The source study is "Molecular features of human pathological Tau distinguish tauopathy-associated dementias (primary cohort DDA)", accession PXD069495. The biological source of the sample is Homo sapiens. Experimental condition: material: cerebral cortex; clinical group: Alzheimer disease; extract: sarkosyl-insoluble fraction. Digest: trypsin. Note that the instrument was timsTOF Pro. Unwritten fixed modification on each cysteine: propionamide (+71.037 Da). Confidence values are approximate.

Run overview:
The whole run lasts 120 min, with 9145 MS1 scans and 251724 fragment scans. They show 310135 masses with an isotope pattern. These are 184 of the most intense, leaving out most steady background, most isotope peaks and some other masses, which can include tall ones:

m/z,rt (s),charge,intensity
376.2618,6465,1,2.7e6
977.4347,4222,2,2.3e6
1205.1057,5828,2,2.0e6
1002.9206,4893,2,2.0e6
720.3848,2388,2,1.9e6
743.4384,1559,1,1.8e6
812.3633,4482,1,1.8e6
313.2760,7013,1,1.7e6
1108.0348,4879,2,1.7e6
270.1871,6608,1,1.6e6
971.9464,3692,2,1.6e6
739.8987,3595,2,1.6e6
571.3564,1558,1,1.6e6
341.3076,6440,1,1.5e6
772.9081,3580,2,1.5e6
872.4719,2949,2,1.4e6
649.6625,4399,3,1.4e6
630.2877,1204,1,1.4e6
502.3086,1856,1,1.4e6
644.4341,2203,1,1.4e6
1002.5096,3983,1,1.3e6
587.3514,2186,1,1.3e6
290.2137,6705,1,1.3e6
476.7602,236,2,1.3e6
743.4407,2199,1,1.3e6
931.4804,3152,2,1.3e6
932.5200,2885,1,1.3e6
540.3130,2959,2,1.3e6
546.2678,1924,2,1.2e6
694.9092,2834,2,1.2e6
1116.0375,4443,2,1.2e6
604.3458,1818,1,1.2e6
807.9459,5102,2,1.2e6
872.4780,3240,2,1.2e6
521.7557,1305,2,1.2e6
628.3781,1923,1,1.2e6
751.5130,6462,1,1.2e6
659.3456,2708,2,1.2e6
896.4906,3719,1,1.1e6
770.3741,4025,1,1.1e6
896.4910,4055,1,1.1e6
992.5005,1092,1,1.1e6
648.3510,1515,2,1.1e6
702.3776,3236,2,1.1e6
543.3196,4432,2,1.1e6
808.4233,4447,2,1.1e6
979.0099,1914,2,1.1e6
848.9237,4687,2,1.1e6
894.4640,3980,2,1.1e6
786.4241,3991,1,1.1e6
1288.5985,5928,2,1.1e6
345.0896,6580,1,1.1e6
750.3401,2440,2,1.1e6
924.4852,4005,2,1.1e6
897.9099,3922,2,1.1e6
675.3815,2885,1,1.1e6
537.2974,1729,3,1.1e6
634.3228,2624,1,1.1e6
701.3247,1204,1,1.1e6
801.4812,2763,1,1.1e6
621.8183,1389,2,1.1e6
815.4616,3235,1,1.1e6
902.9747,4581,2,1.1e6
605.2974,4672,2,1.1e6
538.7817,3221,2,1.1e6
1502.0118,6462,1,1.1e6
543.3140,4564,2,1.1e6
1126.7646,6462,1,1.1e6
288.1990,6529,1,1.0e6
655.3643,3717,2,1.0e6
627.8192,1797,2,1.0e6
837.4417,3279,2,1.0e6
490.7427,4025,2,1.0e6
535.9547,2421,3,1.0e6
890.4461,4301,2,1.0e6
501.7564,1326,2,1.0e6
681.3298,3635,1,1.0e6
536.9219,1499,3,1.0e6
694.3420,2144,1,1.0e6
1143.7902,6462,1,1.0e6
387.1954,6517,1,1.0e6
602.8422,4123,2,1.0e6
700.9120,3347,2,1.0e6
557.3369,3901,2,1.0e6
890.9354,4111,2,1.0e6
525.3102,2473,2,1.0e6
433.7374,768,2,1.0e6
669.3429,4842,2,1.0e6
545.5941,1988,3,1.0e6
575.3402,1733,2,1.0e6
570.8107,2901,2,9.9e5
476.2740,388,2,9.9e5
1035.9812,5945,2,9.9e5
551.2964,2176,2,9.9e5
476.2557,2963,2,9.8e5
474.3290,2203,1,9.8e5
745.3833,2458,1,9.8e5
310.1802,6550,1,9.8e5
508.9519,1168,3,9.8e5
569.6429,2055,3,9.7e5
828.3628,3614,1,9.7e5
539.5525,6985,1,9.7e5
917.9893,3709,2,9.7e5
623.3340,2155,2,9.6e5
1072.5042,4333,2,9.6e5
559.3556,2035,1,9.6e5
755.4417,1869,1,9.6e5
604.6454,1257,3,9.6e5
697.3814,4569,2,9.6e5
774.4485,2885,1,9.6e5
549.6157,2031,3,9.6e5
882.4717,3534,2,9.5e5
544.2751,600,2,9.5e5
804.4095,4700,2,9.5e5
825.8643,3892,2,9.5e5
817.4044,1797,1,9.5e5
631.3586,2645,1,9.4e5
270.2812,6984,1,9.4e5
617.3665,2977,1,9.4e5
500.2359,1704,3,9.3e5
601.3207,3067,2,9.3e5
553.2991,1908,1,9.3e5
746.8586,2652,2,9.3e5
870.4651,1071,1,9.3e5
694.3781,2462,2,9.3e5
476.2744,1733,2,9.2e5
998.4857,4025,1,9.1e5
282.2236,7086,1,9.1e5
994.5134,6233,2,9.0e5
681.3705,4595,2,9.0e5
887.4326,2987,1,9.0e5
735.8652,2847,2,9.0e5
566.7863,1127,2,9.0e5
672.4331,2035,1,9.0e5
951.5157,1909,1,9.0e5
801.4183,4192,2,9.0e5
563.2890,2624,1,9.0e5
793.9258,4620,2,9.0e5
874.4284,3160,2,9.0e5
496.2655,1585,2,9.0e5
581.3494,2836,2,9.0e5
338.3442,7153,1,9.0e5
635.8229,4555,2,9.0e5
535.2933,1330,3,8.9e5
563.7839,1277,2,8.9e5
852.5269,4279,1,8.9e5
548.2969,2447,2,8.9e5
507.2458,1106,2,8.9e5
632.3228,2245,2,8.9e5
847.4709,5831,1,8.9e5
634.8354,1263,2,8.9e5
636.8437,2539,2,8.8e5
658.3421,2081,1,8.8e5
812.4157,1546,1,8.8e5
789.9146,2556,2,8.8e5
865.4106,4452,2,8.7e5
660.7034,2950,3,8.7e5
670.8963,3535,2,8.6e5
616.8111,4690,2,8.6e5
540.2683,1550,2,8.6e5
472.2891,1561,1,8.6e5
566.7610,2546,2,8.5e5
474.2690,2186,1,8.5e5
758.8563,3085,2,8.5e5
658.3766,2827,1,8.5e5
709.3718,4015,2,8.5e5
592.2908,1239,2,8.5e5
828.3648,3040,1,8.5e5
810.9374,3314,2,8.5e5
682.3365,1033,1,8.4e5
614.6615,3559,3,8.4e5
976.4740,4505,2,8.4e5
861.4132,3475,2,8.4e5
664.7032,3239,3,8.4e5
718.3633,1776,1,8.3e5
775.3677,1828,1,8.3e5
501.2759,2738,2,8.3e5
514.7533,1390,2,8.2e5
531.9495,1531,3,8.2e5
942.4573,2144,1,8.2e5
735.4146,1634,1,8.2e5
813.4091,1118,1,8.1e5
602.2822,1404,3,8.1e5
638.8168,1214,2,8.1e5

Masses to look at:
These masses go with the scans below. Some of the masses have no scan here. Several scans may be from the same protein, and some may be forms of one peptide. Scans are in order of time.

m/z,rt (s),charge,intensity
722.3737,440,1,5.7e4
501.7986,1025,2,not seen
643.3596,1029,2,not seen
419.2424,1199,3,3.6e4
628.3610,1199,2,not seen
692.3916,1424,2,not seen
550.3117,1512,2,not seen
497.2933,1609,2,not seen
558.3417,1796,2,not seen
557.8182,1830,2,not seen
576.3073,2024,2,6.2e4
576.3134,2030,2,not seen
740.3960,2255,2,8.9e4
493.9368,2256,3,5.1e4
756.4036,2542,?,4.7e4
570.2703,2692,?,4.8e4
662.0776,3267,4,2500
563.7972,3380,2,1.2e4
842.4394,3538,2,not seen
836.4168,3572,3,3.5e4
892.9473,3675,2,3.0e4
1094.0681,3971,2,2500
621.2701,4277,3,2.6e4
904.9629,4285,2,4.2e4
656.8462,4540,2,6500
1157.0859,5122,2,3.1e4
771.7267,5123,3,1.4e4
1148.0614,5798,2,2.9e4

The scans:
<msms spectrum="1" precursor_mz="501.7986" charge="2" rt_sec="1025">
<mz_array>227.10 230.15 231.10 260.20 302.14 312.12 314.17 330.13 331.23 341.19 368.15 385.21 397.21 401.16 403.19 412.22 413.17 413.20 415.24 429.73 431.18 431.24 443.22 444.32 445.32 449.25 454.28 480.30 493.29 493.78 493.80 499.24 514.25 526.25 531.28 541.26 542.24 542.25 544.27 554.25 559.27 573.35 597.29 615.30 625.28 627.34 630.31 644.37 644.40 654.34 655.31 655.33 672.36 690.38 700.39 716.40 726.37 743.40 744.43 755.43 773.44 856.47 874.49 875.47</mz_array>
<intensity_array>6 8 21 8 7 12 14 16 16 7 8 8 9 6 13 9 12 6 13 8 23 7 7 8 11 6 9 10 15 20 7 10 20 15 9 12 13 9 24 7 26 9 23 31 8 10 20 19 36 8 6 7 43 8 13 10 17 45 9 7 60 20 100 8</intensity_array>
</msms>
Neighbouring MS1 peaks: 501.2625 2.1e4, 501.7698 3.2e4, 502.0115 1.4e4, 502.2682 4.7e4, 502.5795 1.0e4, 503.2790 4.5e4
Possible sequences:
* KTEAEIALK (prob. 99%)
Protein: Plectin (PLEC, Q15149)
Marked peaks: b2 (230.15), y2 (260.20), TEA internal (302.14), AEI internal (314.17), EAE internal (330.13), y3 (331.23), AEIA internal (385.21), b4-H2O (412.22), b4-NH3 (413.20), TEAE internal (431.18), EAEI internal (443.22), y4 (444.32), precursor-NH3++ (493.29), a5 (531.28), b5-H2O (541.26), b5-NH3 (542.24), b5 (559.27), y5 (573.35), a6 (644.37), y6 (644.40), b6-H2O (654.34), b6-NH3 (655.33), b6 (672.36), b7-NH3 (726.37), b7 (743.40), y7-H2O (755.43), y7 (773.44), b8 (856.47), y8 (874.49)

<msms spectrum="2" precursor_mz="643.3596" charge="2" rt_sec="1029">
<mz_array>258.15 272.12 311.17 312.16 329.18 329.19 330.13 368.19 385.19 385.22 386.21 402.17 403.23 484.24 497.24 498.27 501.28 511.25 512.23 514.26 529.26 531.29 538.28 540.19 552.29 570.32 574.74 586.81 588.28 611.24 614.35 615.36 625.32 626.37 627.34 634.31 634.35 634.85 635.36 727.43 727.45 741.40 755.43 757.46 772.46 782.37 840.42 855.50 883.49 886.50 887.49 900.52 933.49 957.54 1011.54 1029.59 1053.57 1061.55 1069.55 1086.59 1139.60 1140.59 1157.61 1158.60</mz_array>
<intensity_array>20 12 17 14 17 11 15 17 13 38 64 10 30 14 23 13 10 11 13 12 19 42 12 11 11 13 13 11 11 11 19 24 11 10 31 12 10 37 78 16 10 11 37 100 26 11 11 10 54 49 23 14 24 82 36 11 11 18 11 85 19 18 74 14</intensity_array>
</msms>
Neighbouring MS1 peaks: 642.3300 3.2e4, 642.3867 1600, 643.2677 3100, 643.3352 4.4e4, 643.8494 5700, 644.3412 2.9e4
Possible sequences:
* KAEAELLQQQK (prob. 99%)
Protein: Plectin (PLEC, Q15149)
Marked peaks: y2-NH3 (258.15), AEA internal (272.12), b3-H2O (311.17), b3-NH3 (312.16), b3 (329.18), EAE internal (330.13), QQQ internal (385.19), y3-H2O (385.22), y3-NH3 (386.21), y3 (403.23), b5-H2O (511.25), b5-NH3 (512.23), y4-NH3 (514.26), b5 (529.26), y4 (531.29), b6-NH3 (625.32), y5-NH3 (627.34), precursor-H2O++ (634.35), precursor-NH3++ (634.85), b7 (755.43), y6 (757.46), b8 (883.49), y7 (886.50), y8 (957.54), b9 (1011.54), y9-NH3 (1069.55), y9 (1086.59), b10 (1139.60), y10-NH3 (1140.59), y10 (1157.61)

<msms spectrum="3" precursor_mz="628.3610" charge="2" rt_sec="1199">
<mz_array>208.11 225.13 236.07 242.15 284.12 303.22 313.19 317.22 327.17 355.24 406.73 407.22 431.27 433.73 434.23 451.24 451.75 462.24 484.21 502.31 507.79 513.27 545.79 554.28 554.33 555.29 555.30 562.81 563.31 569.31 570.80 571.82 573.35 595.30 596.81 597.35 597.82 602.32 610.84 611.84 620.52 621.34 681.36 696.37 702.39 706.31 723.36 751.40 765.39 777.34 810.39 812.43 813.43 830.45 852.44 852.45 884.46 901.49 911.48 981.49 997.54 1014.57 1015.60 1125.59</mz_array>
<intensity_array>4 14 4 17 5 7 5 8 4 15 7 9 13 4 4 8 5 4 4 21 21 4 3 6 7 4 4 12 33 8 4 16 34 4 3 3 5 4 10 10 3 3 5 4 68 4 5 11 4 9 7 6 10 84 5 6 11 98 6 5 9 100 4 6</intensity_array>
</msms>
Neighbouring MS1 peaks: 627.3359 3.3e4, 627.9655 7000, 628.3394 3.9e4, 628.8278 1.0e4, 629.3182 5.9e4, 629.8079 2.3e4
Possible sequences:
* LQLAQEAAQKR (prob. 99%)
Protein: Plectin (PLEC, Q15149)
Marked peaks: b2-NH3 (225.13), b2 (242.15), y2 (303.22), QLA internal (313.19), b3 (355.24), y7-H2O++ (406.73), y7-NH3++ (407.22), y3 (431.27), y8++ (451.24), y4 (502.31), y9++ (507.79), b5 (554.33), y10-H2O++ (562.81), y10-NH3++ (563.31), y10++ (571.82), y5 (573.35), y6 (702.39), y7-H2O (812.43), y7-NH3 (813.43), y7 (830.45), y8-NH3 (884.46), y8 (901.49), y9-NH3 (997.54), y9 (1014.57), y10-NH3 (1125.59)

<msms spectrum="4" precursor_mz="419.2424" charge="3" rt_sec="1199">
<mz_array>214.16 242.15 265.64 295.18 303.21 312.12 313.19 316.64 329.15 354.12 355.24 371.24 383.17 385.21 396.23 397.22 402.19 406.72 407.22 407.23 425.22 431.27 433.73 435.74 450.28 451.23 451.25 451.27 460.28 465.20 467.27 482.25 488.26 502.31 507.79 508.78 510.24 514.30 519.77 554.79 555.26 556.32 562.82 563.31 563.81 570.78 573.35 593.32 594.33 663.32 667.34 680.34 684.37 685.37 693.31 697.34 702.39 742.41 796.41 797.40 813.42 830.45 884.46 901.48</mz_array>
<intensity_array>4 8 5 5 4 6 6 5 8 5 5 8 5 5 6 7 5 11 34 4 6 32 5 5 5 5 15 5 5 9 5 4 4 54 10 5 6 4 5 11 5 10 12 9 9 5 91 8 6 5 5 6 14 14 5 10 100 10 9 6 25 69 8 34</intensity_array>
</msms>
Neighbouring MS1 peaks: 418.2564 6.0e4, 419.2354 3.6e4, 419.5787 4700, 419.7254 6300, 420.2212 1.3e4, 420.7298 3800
The same neutral mass as scan 3, at another charge and at about the same time. Recurring here: that scan's y3, y4, y5, y6, y7, y8, y8++ and y9++.
Possible sequences:
* LQLAQEAAQKR (prob. 99%)
Protein: Plectin (PLEC, Q15149)
Marked peaks: b2 (242.15), y2 (303.21), AQE internal (329.15), b3 (355.24), y7-H2O++ (406.72), y7-NH3++ (407.22), y3 (431.27), y8++ (451.25), y4 (502.31), y9++ (507.79), y5-NH3 (556.32), y10-H2O++ (562.82), y10-NH3++ (563.31), y10-NH3++ iso1 (563.81), y5 (573.35), y6-H2O (684.37), y6-NH3 (685.37), y6 (702.39), y7-NH3 (813.42), y7 (830.45), y8-NH3 (884.46), y8 (901.48)

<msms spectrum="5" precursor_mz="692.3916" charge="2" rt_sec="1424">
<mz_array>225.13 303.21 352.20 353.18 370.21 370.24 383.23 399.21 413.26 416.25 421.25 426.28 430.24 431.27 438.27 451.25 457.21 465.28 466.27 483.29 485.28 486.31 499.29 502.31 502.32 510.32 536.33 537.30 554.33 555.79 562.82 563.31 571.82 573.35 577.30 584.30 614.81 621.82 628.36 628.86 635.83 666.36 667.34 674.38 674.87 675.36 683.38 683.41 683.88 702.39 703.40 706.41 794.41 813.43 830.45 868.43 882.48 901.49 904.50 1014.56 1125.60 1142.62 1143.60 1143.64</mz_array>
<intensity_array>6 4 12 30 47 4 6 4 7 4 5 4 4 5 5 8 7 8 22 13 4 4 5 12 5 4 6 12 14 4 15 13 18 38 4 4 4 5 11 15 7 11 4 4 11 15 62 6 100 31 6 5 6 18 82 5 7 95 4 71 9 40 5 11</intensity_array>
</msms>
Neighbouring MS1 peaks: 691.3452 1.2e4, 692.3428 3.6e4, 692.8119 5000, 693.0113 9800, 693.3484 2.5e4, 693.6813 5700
Against scan 3, the neutral mass is about 128.06 Da heavier. Shared peaks include that scan's y4, y5, y6, y7, y8, y8++, y9 and y10++. Moved by the same mass: scan 3's b2 to 370.21 (b3 here), b3 to 483.29 (b4 here).
Possible sequences:
* QLQLAQEAAQKR (prob. 99%)
Protein: Plectin (PLEC, Q15149)
Marked peaks: b2-NH3 (225.13), y2 (303.21), b3-H2O (352.20), b3-NH3 (353.18), b3 (370.21), y3 (431.27), y8++ (451.25), b4-H2O (465.28), b4-NH3 (466.27), b4 (483.29), y4-NH3 (485.28), y4 (502.31), b5-NH3 (537.30), b5 (554.33), y10-H2O++ (562.82), y10-NH3++ (563.31), y10++ (571.82), y5 (573.35), y11++ (628.36), y11++ iso1 (628.86), precursor-H2O++ (683.38), precursor-NH3++ (683.88), y6 (702.39), b7-NH3 (794.41), y7-NH3 (813.43), y7 (830.45), b8 (882.48), y8 (901.49), y9 (1014.56), y10-NH3 (1125.60), y10 (1142.62)

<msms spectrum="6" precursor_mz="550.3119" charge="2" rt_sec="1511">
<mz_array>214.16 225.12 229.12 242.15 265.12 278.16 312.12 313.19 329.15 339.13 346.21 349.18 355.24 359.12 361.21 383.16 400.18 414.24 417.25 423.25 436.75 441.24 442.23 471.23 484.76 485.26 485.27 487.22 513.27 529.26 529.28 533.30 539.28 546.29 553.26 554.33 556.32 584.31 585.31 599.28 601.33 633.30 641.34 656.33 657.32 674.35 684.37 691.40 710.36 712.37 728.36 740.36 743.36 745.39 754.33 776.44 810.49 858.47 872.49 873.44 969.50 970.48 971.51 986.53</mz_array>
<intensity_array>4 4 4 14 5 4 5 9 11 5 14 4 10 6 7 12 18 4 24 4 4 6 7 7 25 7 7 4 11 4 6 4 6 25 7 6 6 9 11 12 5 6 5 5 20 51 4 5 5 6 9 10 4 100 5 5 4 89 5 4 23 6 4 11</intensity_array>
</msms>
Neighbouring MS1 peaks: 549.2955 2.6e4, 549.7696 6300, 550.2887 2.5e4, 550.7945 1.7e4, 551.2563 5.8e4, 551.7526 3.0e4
Compared with scan 4, this peptide measures about 156.10 Da lighter. The peaks in common include that scan's b2 and b3. Shifted by that mass: scan 4's y4 to 346.21 (y3 here), y5 to 417.25 (y4 here), y6 to 546.29 (y5 here), y7 to 674.35 (y6 here), y8 to 745.39 (y7 here).
Possible sequences:
* LQLAQEAAQK (prob. 99%)
Protein: Plectin (PLEC, Q15149)
Marked peaks: a2 (214.16), b2-NH3 (225.12), b2 (242.15), QLA internal (313.19), AQE internal (329.15), y3 (346.21), b3 (355.24), AQEA internal (400.18), y4 (417.25), LAQE internal (442.23), y9-H2O++ (484.76), y9-NH3++ (485.26), y5-NH3 (529.26), y5 (546.29), b5 (554.33), y6-H2O (656.33), y6-NH3 (657.32), y6 (674.35), y7-NH3 (728.36), y7 (745.39), y8 (858.47), y9-NH3 (969.50), y9 (986.53)

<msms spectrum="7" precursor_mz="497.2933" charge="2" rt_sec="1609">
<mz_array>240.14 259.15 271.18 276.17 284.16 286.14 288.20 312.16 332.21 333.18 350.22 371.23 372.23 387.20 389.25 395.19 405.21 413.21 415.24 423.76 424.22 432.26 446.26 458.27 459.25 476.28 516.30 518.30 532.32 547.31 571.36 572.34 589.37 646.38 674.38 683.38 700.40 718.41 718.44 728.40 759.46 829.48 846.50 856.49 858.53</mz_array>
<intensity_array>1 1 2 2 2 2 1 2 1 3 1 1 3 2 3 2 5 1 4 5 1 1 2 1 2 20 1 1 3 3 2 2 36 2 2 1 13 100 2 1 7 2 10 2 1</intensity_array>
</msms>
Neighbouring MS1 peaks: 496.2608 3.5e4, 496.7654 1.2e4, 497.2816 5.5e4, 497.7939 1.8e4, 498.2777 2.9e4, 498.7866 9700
Possible sequences:
* FKELSTLR (prob. 90%)
Marked peaks: b2-NH3 (259.15), y2-NH3 (271.18), b2 (276.17), y2 (288.20), KEL internal (371.23), y3-NH3 (372.23), b3-H2O (387.20), y3 (389.25), b3 (405.21), y7-NH3++ (415.24), y7++ (423.76), y4-H2O (458.27), y4-NH3 (459.25), y4 (476.28), b4 (518.30), y5-H2O (571.36), y5-NH3 (572.34), y5 (589.37), y6-H2O (700.40), y6 (718.41), y7-NH3 (829.48), y7 (846.50)

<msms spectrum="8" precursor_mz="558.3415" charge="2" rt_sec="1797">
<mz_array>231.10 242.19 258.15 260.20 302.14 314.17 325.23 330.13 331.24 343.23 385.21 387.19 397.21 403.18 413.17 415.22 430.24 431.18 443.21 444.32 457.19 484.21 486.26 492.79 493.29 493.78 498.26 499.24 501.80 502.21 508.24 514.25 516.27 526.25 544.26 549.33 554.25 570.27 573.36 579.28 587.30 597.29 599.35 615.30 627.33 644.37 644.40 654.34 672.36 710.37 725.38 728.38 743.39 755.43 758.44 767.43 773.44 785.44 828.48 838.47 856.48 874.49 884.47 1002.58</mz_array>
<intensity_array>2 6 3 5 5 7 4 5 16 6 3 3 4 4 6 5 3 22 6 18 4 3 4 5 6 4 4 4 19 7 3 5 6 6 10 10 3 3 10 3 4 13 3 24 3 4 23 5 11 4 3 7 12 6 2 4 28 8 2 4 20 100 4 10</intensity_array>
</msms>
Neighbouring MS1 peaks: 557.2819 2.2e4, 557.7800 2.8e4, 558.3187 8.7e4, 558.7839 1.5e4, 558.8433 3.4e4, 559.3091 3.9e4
Relative to scan 1, the neutral mass is about 113.09 Da heavier. The peaks in common include that scan's y2, y3, y4, y5, y6, y7 and y8. Shifted by that mass: scan 1's b2 to 343.23 (b3 here), b5 to 672.36 (b6 here), b6 to 785.44 (b7 here), b7 to 856.48 (b8 here).
Possible sequences:
* LKTEAEIALK (prob. 99%)
Protein: Plectin (PLEC, Q15149)
Marked peaks: b2 (242.19), y2 (260.20), TEA internal (302.14), AEI internal (314.17), b3-H2O (325.23), EAE internal (330.13), y3 (331.24), b3 (343.23), AEIA internal (385.21), TEAE internal (431.18), EAEI internal (443.21), y4 (444.32), y9-H2O++ (492.79), y9-NH3++ (493.29), y9++ (501.80), precursor-H2O++ (549.33), y5 (573.36), y6 (644.40), b6-H2O (654.34), b6 (672.36), y7-H2O (755.43), b7-H2O (767.43), y7 (773.44), b7 (785.44), a8 (828.48), b8-H2O (838.47), b8 (856.48), y8 (874.49), y9 (1002.58)

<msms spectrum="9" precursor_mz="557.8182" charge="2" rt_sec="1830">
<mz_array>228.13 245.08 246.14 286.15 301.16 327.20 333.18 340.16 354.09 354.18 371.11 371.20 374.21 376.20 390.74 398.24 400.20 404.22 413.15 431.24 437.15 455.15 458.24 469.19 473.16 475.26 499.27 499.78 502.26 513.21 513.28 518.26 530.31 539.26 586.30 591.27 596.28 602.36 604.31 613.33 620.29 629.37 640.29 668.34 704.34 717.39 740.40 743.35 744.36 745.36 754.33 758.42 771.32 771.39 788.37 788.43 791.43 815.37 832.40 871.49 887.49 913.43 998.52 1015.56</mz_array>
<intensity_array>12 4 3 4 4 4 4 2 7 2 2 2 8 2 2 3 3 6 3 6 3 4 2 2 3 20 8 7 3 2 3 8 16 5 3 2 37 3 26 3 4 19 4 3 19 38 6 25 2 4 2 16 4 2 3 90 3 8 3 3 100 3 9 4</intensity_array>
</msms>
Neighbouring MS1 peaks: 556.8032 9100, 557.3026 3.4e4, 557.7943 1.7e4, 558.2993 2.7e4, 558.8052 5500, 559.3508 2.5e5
Possible sequences:
* VQVALETAQR (prob. 99%)
Protein: Plectin (PLEC, Q15149)
Marked peaks: b2 (228.13), y2-NH3 (286.15), b3 (327.20), y3 (374.21), b4 (398.24), y4-NH3 (458.24), y4 (475.26), y9-H2O++ (499.27), y5-H2O (586.30), y5 (604.31), y6 (717.39), y7 (788.43), y8 (887.49), y9-NH3 (998.52), y9 (1015.56)

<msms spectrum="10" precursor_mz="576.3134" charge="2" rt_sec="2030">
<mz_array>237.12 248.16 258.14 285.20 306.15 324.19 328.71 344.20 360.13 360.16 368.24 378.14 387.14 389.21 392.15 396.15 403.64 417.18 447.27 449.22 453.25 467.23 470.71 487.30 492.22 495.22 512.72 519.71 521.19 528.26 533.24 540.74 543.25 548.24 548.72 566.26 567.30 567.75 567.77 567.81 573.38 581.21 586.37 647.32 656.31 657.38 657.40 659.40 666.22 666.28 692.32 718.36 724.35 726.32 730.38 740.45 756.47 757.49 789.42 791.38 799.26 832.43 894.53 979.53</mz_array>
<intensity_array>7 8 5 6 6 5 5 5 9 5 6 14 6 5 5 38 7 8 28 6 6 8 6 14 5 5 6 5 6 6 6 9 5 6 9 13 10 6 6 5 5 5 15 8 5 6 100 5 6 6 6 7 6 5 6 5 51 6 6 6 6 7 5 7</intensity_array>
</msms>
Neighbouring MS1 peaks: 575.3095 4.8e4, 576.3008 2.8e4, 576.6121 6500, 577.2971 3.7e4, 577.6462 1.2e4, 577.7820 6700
Possible sequences:
* EEHVAVAQLR (prob. 99%)
Protein: Plectin (PLEC, Q15149)
Marked peaks: b3-H2O (378.14), b3 (396.15), y8++ (447.27), y4 (487.30), b4 (495.22), b5-H2O (548.24), b5 (566.26), precursor-H2O++ (567.30), y5 (586.37), b6-H2O (647.32), y6 (657.40), b7-H2O (718.36), y7 (756.47)

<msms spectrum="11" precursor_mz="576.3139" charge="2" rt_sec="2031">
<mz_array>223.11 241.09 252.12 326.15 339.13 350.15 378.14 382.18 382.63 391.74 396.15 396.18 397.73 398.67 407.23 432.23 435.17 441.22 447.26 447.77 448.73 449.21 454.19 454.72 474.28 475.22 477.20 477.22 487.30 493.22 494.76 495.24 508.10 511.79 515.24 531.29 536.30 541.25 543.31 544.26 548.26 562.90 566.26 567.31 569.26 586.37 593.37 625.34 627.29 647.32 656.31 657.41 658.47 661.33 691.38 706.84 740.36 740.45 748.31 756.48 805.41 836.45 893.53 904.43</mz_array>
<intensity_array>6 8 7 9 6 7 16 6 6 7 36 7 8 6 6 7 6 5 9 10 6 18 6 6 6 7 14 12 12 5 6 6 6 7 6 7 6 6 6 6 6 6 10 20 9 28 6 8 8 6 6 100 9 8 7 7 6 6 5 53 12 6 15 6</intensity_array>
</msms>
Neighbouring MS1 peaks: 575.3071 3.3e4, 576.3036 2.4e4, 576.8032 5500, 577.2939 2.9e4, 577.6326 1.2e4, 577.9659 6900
The same precursor as scan 10 and at about the same time. Recurring here: scan 10's b3, b5, y4, y5, y6, y7 and y8++.
Possible sequences:
* EEHVAVAQLR (prob. 99%)
Protein: Plectin (PLEC, Q15149)
Marked peaks: b3-H2O (378.14), b3 (396.15), y8++ (447.26), y8++ iso1 (447.77), y4 (487.30), y9++ (511.79), b5 (566.26), precursor-H2O++ (567.31), y5 (586.37), b6-H2O (647.32), y6 (657.41), y7 (756.48), y8 (893.53)

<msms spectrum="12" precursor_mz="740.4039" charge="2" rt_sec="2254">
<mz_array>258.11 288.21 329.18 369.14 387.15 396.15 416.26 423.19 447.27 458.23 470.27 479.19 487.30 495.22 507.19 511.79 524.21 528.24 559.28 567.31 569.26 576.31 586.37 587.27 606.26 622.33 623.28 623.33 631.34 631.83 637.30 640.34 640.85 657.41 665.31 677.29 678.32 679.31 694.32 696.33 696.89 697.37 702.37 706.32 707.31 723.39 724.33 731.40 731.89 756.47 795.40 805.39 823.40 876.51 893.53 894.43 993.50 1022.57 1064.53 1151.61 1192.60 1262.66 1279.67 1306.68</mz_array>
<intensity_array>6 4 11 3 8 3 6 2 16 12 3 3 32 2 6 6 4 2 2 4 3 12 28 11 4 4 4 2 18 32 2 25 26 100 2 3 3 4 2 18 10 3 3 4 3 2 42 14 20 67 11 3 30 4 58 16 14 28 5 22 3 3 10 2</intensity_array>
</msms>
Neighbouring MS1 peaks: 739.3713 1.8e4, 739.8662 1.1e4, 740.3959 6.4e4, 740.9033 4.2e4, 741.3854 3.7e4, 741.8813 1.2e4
Compared with scan 11, the neutral mass is about 328.18 Da heavier. Shared peaks include that scan's y4, y5, y6, y7, y8, y8++ and y9++. Moved by the same mass: scan 11's b3 to 724.33 (b6 here), b5 to 894.43 (b8 here).
Possible sequences:
* SLQEEHVAVAQLR (prob. 99%)
Protein: Plectin (PLEC, Q15149)
Marked peaks: QE internal (258.11), y2 (288.21), b3 (329.18), QEE-H2O internal (369.14), QEE internal (387.15), EEH internal (396.15), y3 (416.26), y8++ (447.27), b4 (458.23), y4-NH3 (470.27), y4 (487.30), EEHV internal (495.22), y9++ (511.79), QEEH internal (524.21), a5 (559.28), y10-H2O++ (567.31), b5-H2O (569.26), y10++ (576.31), y5 (586.37), b5 (587.27), y11-H2O++ (631.34), y11-NH3++ (631.83), y11++ (640.34), y11++ iso1 (640.85), y6 (657.41), a6 (696.33), y12++ (696.89), b6-H2O (706.32), b6 (724.33), precursor-H2O++ (731.40), precursor-NH3++ (731.89), y7 (756.47), a7 (795.40), b7-H2O (805.39), b7 (823.40), y8-NH3 (876.51), y8 (893.53), b8 (894.43), b9 (993.50), y9 (1022.57), b10 (1064.53), y10 (1151.61), b11 (1192.60), y11-NH3 (1262.66), y11 (1279.67)

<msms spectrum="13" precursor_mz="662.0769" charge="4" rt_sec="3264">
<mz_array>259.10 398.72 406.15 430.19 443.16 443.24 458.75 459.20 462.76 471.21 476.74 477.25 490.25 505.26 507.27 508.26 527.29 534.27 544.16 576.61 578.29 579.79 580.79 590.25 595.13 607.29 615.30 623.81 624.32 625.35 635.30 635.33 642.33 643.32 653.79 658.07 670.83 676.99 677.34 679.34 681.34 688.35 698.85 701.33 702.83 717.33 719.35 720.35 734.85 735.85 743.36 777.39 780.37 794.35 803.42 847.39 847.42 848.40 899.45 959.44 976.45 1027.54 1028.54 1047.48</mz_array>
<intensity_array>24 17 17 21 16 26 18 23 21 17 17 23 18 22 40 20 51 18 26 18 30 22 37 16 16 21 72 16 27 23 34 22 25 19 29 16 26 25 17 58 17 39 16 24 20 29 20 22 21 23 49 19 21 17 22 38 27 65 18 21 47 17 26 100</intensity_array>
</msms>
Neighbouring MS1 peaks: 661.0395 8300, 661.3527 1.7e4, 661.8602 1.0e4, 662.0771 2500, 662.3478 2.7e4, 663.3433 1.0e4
Possible sequences:
* RLQEDKEQMAQQLAEET(-h2o)QGFQR (prob. 45%)
* RLQEDKEQMAQQLAEE(-h2o)TQGFQR (prob. 30%)
* RLQEDKEQMAQQLAE(-h2o)ETQGFQR (prob. 15%)
Positional isomers that this scan does not fully resolve.
Protein: Plectin (PLEC, Q15149)
Marked peaks for the first candidate: QMAQ internal (459.20), y4-NH3 (490.25), b8-H2O++ (505.26), y4 (507.27), b4 (527.29), b9++ (579.79), y10++ (580.79), b10++ (615.30), b5-H2O (624.32), y5 (635.33), b5 (642.33), b16+++ (643.32), b11-NH3++ (670.83), b11++ (679.34), y6-NH3 (701.33), b12-NH3++ (734.85), y13-NH3++ (735.85), b12++ (743.36), y7 (847.42), b7 (899.45), y8-NH3 (959.44), y8 (976.45), y9 (1047.48)

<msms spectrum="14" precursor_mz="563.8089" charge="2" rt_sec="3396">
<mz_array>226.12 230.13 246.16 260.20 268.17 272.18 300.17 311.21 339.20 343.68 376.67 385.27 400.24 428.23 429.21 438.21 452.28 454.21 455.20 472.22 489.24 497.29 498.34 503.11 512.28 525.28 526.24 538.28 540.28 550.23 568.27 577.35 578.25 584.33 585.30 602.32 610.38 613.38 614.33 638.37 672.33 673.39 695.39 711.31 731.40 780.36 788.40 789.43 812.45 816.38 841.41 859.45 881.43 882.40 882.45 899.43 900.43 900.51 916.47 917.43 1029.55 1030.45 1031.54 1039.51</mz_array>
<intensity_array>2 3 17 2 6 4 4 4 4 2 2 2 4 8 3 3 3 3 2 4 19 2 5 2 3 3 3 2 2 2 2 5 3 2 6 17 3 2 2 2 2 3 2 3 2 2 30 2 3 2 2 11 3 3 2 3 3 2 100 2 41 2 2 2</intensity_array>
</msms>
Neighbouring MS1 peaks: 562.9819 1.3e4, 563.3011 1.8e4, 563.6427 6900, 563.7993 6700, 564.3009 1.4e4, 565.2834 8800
Possible sequences:
* PLGAWLQDAR (prob. 99%)
Protein: Plectin (PLEC, Q15149)
Marked peaks: y2 (246.16), b3 (268.17), b4 (339.20), WLQ internal (428.23), y4-NH3 (472.22), y4 (489.24), a5 (497.29), b5 (525.28), y5-NH3 (585.30), y5 (602.32), a6 (610.38), b6 (638.37), y6 (788.40), y7 (859.45), y8-NH3 (899.43), y8 (916.47), y9 (1029.55)

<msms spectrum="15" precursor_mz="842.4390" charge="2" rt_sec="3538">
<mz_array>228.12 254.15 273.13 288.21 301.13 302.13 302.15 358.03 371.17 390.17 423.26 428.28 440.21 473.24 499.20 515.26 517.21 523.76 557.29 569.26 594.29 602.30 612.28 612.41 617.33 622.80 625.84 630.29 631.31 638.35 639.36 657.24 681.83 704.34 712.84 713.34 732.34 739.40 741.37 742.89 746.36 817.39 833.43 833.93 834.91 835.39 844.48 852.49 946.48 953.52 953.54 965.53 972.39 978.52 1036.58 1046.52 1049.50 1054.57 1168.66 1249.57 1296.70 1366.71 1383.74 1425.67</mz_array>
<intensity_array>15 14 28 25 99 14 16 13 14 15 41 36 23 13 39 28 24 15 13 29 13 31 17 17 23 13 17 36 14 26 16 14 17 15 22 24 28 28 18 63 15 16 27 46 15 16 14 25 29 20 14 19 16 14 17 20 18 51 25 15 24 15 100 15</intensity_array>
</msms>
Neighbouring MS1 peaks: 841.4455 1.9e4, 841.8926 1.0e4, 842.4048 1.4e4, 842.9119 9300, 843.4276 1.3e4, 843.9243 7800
Possible sequences:
* HYSELTTLTSQYIK (prob. 99%)
Protein: Plectin (PLEC, Q15149)
Marked peaks: a2 (273.13), b2 (301.13), y3 (423.26), b8++ (473.24), b4-H2O (499.20), b4 (517.21), b9++ (523.76), a5 (602.30), b5-H2O (612.28), b11-NH3++ (622.80), b5 (630.29), b11++ (631.31), y5 (638.35), b12-NH3++ (704.34), b12++ (712.84), b12++ iso1 (713.34), y6 (739.40), precursor-H2O++ (833.43), precursor-NH3++ (833.93), y7 (852.49), y8 (953.52), y9-H2O (1036.58), b9 (1046.52), y9 (1054.57), y11 (1296.70), y12-NH3 (1366.71), y12 (1383.74)

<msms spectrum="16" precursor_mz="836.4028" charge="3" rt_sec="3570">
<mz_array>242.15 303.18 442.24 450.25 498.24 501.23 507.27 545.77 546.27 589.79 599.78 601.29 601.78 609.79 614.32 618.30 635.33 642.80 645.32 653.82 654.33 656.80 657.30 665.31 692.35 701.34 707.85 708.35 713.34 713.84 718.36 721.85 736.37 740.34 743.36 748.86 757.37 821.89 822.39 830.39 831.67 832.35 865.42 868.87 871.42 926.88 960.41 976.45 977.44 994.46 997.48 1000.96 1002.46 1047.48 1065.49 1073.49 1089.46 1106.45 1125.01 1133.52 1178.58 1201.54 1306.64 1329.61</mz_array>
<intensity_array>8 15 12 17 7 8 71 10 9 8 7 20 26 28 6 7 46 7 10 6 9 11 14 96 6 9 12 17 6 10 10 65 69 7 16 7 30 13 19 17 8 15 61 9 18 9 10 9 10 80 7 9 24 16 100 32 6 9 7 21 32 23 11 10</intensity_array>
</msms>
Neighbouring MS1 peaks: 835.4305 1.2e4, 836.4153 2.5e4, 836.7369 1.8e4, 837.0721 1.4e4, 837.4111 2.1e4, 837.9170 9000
Possible sequences:
* LQEDKEQMAQQLAEETQGFQR (prob. 99%)
Protein: Plectin (PLEC, Q15149)
Marked peaks: b2 (242.15), y2 (303.18), y3 (450.25), QEDK internal (501.23), y4 (507.27), y10++ (589.79), b10++ (601.29), b10++ iso1 (601.78), b5 (614.32), y5-NH3 (618.30), y5 (635.33), y11-NH3++ (645.32), y11++ (653.82), y11++ iso1 (654.33), b11-NH3++ (656.80), b11-NH3++ iso1 (657.30), b11++ (665.31), b12-NH3++ (713.34), b12-NH3++ iso1 (713.84), y6-H2O (718.36), b12++ (721.85), y6 (736.37), b6 (743.36), b13-NH3++ (748.86), b13++ (757.37), b14++ (821.89), b14++ iso1 (822.39), precursor-H2O+++ (830.39), y7 (865.42), b7 (871.42), y8-H2O (976.45), y8-NH3 (977.44), y8 (994.46), b17++ (1000.96), b8 (1002.46), y9-H2O (1047.48), y9 (1065.49), b9 (1073.49), y19-NH3++ (1125.01), y19++ (1133.52), y10 (1178.58), b10 (1201.54), y11 (1306.64), b11 (1329.61)

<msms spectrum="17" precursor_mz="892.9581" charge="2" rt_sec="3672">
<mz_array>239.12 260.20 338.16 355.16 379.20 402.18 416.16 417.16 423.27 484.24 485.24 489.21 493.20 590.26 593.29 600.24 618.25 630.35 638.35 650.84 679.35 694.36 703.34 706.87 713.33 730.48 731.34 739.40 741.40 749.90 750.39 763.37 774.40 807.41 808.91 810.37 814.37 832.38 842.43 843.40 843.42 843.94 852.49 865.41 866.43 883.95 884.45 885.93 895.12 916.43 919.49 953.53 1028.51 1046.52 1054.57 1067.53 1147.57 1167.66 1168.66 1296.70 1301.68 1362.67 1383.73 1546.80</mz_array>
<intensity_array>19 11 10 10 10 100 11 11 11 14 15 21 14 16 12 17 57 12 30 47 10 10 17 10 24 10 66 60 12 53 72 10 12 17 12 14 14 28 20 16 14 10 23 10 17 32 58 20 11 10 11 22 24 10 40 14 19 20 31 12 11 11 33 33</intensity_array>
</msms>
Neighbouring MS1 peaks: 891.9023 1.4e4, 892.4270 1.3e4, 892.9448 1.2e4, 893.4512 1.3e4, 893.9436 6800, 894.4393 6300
Compared with scan 15, this peptide measures about 101.04 Da heavier. The peaks in common include that scan's y5, y6, y7, y8, y9, y11 and y12. Moved by the same mass, divided by the ion's charge: scan 15's b2 to 402.18 (b3 here), b4 to 618.25 (b5 here), b5 to 731.34 (b6 here), b9 to 1147.57 (b10 here), b12++ to 763.37 (b13++ here).
Possible sequences:
* THYSELTTLTSQYIK (prob. 99%)
Protein: Plectin (PLEC, Q15149)
Marked peaks: b2 (239.12), y2 (260.20), b3 (402.18), b4 (489.21), a5 (590.26), b5-H2O (600.24), b5 (618.25), y5 (638.35), a6 (703.34), b6-H2O (713.33), b6 (731.34), y6 (739.40), b13++ (763.37), b7-H2O (814.37), b7 (832.38), y14++ (842.43), y7 (852.49), precursor-H2O++ (883.95), precursor-NH3++ (884.45), y8 (953.53), b9-H2O (1028.51), b9 (1046.52), y9 (1054.57), b10 (1147.57), y10 (1167.66), y11 (1296.70), b12 (1362.67), y12 (1383.73), y13 (1546.80)

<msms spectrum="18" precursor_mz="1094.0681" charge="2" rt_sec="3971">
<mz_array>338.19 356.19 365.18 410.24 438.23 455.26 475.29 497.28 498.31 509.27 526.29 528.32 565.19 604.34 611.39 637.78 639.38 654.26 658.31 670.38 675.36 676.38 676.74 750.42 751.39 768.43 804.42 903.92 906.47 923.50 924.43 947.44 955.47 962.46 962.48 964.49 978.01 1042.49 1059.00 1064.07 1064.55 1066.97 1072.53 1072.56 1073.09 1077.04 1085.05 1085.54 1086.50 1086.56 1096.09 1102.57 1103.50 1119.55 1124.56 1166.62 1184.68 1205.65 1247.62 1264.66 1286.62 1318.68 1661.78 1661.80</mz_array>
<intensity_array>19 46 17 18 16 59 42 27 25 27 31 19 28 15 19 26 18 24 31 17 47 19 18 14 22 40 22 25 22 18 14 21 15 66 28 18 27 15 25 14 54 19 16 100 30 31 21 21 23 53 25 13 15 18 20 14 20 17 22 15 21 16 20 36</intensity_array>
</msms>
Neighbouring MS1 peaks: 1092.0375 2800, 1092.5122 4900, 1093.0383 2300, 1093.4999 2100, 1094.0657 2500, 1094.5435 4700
Possible sequences:
* QVQVALETAQR(cit)SAEAELQSK (prob. 90%)
Protein: Plectin (PLEC, Q15149)
Marked peaks: b3-H2O (338.19), b3 (356.19), b4-NH3 (438.23), b4 (455.26), y4 (475.29), b5-NH3 (509.27), b5 (526.29), y5 (604.34), a6 (611.39), b6 (639.38), y6 (675.36), b7-H2O (750.42), b7-NH3 (751.39), b7 (768.43), y7 (804.42), b9-NH3 (923.50), y9 (962.48), precursor-H2O++ (1085.05), precursor-NH3++ (1085.54), y10 (1119.55), y11 (1247.62), y12 (1318.68), y15 (1661.80)

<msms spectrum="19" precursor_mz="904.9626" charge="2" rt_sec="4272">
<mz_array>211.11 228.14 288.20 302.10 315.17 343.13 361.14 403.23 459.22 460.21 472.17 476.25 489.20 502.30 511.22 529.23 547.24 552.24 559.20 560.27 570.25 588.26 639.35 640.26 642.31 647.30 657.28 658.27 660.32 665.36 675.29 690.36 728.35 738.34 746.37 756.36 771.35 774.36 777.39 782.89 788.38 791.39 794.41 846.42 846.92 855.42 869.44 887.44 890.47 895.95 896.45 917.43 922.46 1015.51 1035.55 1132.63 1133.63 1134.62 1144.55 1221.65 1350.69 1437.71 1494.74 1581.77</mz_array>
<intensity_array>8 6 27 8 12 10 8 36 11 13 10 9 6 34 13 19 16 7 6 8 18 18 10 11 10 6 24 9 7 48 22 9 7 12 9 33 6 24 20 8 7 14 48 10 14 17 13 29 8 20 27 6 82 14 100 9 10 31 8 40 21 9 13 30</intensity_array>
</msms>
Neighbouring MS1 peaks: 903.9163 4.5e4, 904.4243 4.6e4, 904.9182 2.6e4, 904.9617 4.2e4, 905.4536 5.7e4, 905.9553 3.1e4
Possible sequences:
* VQSGSESVIQEYVDLR (prob. 99%)
Protein: Plectin (PLEC, Q15149)
Marked peaks: b2-NH3 (211.11), b2 (228.14), y2 (288.20), b3 (315.17), SGSE internal (361.14), y3 (403.23), b5 (459.22), y4 (502.30), a6 (560.27), b6-H2O (570.25), b6 (588.26), a7 (647.30), b7-H2O (657.28), b7-NH3 (658.27), y5 (665.36), b7 (675.29), a8 (746.37), b8-H2O (756.36), b8 (774.36), y14++ (791.39), y6 (794.41), y15-H2O++ (846.42), y15-H2O++ iso1 (846.92), y15++ (855.42), b9-H2O (869.44), b9 (887.44), precursor-H2O++ (895.95), precursor-NH3++ (896.45), y7 (922.46), b10 (1015.51), y8 (1035.55), y9 (1134.62), b11 (1144.55), y10 (1221.65), y11 (1350.69), y12 (1437.71), y13 (1494.74), y14 (1581.77)

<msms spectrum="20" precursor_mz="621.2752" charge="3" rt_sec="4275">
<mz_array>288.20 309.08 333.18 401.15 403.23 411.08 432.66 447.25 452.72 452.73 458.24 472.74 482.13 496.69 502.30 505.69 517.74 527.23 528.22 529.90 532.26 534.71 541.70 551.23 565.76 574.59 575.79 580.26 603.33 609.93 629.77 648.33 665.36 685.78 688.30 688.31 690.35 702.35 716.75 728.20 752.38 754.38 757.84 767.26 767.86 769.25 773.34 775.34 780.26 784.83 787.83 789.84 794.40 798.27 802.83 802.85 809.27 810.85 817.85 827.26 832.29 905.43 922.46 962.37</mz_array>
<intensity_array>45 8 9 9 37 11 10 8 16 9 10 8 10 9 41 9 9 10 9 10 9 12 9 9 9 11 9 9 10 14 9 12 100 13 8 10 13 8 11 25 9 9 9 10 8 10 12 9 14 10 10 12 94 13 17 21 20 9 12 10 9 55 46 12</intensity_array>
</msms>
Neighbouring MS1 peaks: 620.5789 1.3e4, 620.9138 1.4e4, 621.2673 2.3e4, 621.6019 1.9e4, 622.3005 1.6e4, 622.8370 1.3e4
Against scan 19, this peptide measures about 52.89 Da heavier. Recurring here: that scan's y2, y3, y4, y5, y6 and y7. Shifted by that mass, divided by the ion's charge: that scan's b7 to 728.20, b8 to 827.26, y14++ to 817.85.
Possible sequences:
* VQSGSESVIQEYVDLR and an iron(III) ion in place of three protons (+52.911 Da), position not fixed by the fragments (prob. 90%)
Protein: Plectin (PLEC, Q15149)
Marked peaks: y2 (288.20), y5++ (333.18), y3 (403.23), y7-H2O++ (452.73), y4 (502.30), y5-NH3 (648.33), y5 (665.36), b7 (728.20), y6 (794.40), b8-H2O (809.27), y14++ (817.85), b8 (827.26), y7-NH3 (905.43), y7 (922.46)

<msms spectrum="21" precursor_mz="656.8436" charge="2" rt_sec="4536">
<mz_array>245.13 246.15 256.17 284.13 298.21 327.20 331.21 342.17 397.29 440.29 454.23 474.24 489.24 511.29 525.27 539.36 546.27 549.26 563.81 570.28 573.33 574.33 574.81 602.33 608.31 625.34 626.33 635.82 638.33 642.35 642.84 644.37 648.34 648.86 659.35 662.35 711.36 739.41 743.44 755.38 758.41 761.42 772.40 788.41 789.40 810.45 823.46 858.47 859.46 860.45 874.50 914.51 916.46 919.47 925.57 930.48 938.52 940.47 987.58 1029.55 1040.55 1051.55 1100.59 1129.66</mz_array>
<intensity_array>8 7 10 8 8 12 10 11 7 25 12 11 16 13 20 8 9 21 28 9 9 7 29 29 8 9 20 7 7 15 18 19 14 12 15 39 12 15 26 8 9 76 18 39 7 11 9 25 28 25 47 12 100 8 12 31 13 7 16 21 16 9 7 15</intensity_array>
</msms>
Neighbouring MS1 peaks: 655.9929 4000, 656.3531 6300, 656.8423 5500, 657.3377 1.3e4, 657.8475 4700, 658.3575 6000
Against scan 14, this peptide measures about 186.07 Da heavier. Recurring here: that scan's y2, y4, y5, y6, y7, y8 and y9. Moved by the same mass: scan 14's b3 to 454.23 (b5 here), b4 to 525.27 (b6 here), b5 to 711.36 (b7 here).
Possible sequences:
* ADPLGAWLQDAR (prob. 99%)
Protein: Plectin (PLEC, Q15149)
Marked peaks: y2 (246.15), b3 (284.13), b5 (454.23), y4 (489.24), b6 (525.27), y10++ (563.81), y5 (602.33), b7 (711.36), y6 (788.41), y7 (859.46), y8 (916.46), y9 (1029.55)

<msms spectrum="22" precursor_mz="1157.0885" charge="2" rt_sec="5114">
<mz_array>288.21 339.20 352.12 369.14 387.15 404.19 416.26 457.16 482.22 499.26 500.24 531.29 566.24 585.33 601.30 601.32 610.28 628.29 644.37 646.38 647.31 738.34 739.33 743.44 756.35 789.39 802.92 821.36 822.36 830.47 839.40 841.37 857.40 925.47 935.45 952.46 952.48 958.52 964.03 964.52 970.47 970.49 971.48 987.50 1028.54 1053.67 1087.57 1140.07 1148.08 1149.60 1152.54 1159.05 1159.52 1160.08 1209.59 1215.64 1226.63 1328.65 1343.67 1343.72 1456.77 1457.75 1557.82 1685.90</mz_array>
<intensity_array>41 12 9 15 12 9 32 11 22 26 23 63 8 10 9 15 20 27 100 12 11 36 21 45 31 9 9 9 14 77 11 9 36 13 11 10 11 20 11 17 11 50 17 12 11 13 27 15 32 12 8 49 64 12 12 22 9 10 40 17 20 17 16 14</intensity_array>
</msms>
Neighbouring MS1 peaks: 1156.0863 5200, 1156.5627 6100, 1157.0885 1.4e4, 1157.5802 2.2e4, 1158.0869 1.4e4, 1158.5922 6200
Possible sequences:
* EQELQQTLQQEQSVLDQLR (prob. 99%)
Protein: Plectin (PLEC, Q15149)
Marked peaks: y2 (288.21), b3-H2O (369.14), b3 (387.15), y3 (416.26), b4-H2O (482.22), b4 (500.24), y4 (531.29), b5-H2O (610.28), b5 (628.29), y5 (644.37), b6-H2O (738.34), b6-NH3 (739.33), y6 (743.44), b6 (756.35), y7 (830.47), b7-H2O (839.40), b7 (857.40), b8-H2O (952.46), y8 (958.52), y16++ (964.03), b8 (970.49), y17++ (1028.54), y9 (1087.57), precursor-H2O++ (1148.08), b10-NH3 (1209.59), y10 (1215.64), y11 (1343.67), y12 (1456.77), y13 (1557.82), y14 (1685.90)

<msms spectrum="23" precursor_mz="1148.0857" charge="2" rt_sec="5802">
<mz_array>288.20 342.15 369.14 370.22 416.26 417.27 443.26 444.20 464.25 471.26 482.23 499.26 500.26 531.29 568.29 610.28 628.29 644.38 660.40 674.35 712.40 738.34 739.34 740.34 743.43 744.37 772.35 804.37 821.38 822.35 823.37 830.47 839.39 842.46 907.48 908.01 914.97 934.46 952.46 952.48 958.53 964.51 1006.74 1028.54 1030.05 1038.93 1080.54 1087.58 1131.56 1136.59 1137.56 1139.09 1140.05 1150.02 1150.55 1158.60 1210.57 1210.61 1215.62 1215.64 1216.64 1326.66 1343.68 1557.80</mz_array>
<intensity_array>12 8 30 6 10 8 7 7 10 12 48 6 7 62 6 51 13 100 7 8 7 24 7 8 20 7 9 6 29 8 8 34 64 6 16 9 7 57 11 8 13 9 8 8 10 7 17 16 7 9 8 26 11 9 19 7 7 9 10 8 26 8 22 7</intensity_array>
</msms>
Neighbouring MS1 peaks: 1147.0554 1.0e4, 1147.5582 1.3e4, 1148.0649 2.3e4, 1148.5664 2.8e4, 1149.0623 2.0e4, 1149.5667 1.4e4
Against scan 22, this peptide measures about 18.01 Da lighter. The peaks in common include scan 22's y6, y7, y8, y9, y10, y11, y13 and y17++. Moved by the same mass: that scan's b3 to 369.14, b4 to 482.23, b5 to 610.28, b6 to 738.34, b7 to 839.39.
Possible sequences:
* (pyro)-EQELQQTLQQEQSVLDQLR (prob. 75%)
* something unlisted (prob. 25%)
Protein: Plectin (PLEC, Q15149), if the peptide is right
Marked peaks: y2 (288.20), b3 (369.14), y3 (416.26), LQQT internal (471.26), b4 (482.23), QELQ internal (499.26), y4 (531.29), b5 (610.28), y5 (644.38), b6 (738.34), y6 (743.43), b7-H2O (821.38), y7 (830.47), b7 (839.39), y15++ (907.48), b8-H2O (934.46), b8 (952.48), y8 (958.53), y17++ (1028.54), b9 (1080.54), y9 (1087.58), precursor-H2O++ (1139.09), y10 (1215.64), y11-NH3 (1326.66), y11 (1343.68), y13 (1557.80)

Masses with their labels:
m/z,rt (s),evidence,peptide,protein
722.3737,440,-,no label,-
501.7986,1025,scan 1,KTEAEIALK,PLEC
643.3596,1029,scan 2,KAEAELLQQQK,PLEC
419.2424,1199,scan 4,LQLAQEAAQKR,PLEC
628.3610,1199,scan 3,LQLAQEAAQKR,PLEC
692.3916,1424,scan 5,QLQLAQEAAQKR,PLEC
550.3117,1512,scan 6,LQLAQEAAQK,PLEC
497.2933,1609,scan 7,FKELSTLR,-
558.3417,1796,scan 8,LKTEAEIALK,PLEC
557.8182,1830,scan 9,VQVALETAQR,PLEC
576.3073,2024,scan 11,EEHVAVAQLR,PLEC
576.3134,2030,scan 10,EEHVAVAQLR,PLEC
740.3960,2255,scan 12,SLQEEHVAVAQLR,PLEC
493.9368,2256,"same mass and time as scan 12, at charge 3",SLQEEHVAVAQLR,PLEC
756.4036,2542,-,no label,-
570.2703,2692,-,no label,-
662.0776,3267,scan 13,RLQEDKEQMAQQLAEET(-h2o)QGFQR (site uncertain),PLEC
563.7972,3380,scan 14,PLGAWLQDAR,PLEC
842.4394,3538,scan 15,HYSELTTLTSQYIK,PLEC
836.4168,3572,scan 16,LQEDKEQMAQQLAEETQGFQR,PLEC
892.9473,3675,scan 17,THYSELTTLTSQYIK,PLEC
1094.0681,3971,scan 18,QVQVALETAQR(cit)SAEAELQSK,PLEC
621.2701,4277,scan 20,"VQSGSESVIQEYVDLR, carrying an iron(III) ion in place of three protons (+52.911 Da) at an undetermined site",PLEC
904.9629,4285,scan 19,VQSGSESVIQEYVDLR,PLEC
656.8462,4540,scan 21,ADPLGAWLQDAR,PLEC
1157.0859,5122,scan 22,EQELQQTLQQEQSVLDQLR,PLEC
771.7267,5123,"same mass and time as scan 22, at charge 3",EQELQQTLQQEQSVLDQLR,PLEC
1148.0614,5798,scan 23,(pyro)-EQELQQTLQQEQSVLDQLR (uncertain),"PLEC, if the peptide is right"

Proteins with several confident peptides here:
- Scans 1, 2, 3, 4, 5, 6, 8, 9, 10, 11, 12, 13, 14, 15, 16, 17, 18, 19, 20, 21 and 22: 18 peptides of Plectin (PLEC, Q15149). These scans cover residues 1353-1364, 1442-1472, 1699-1718, 1732-1744, 1985-1994, 2172-2183, 2199-2217, 2463-2473 and 2482-2503 of its 4684 residues. Scan 23 may belong here too.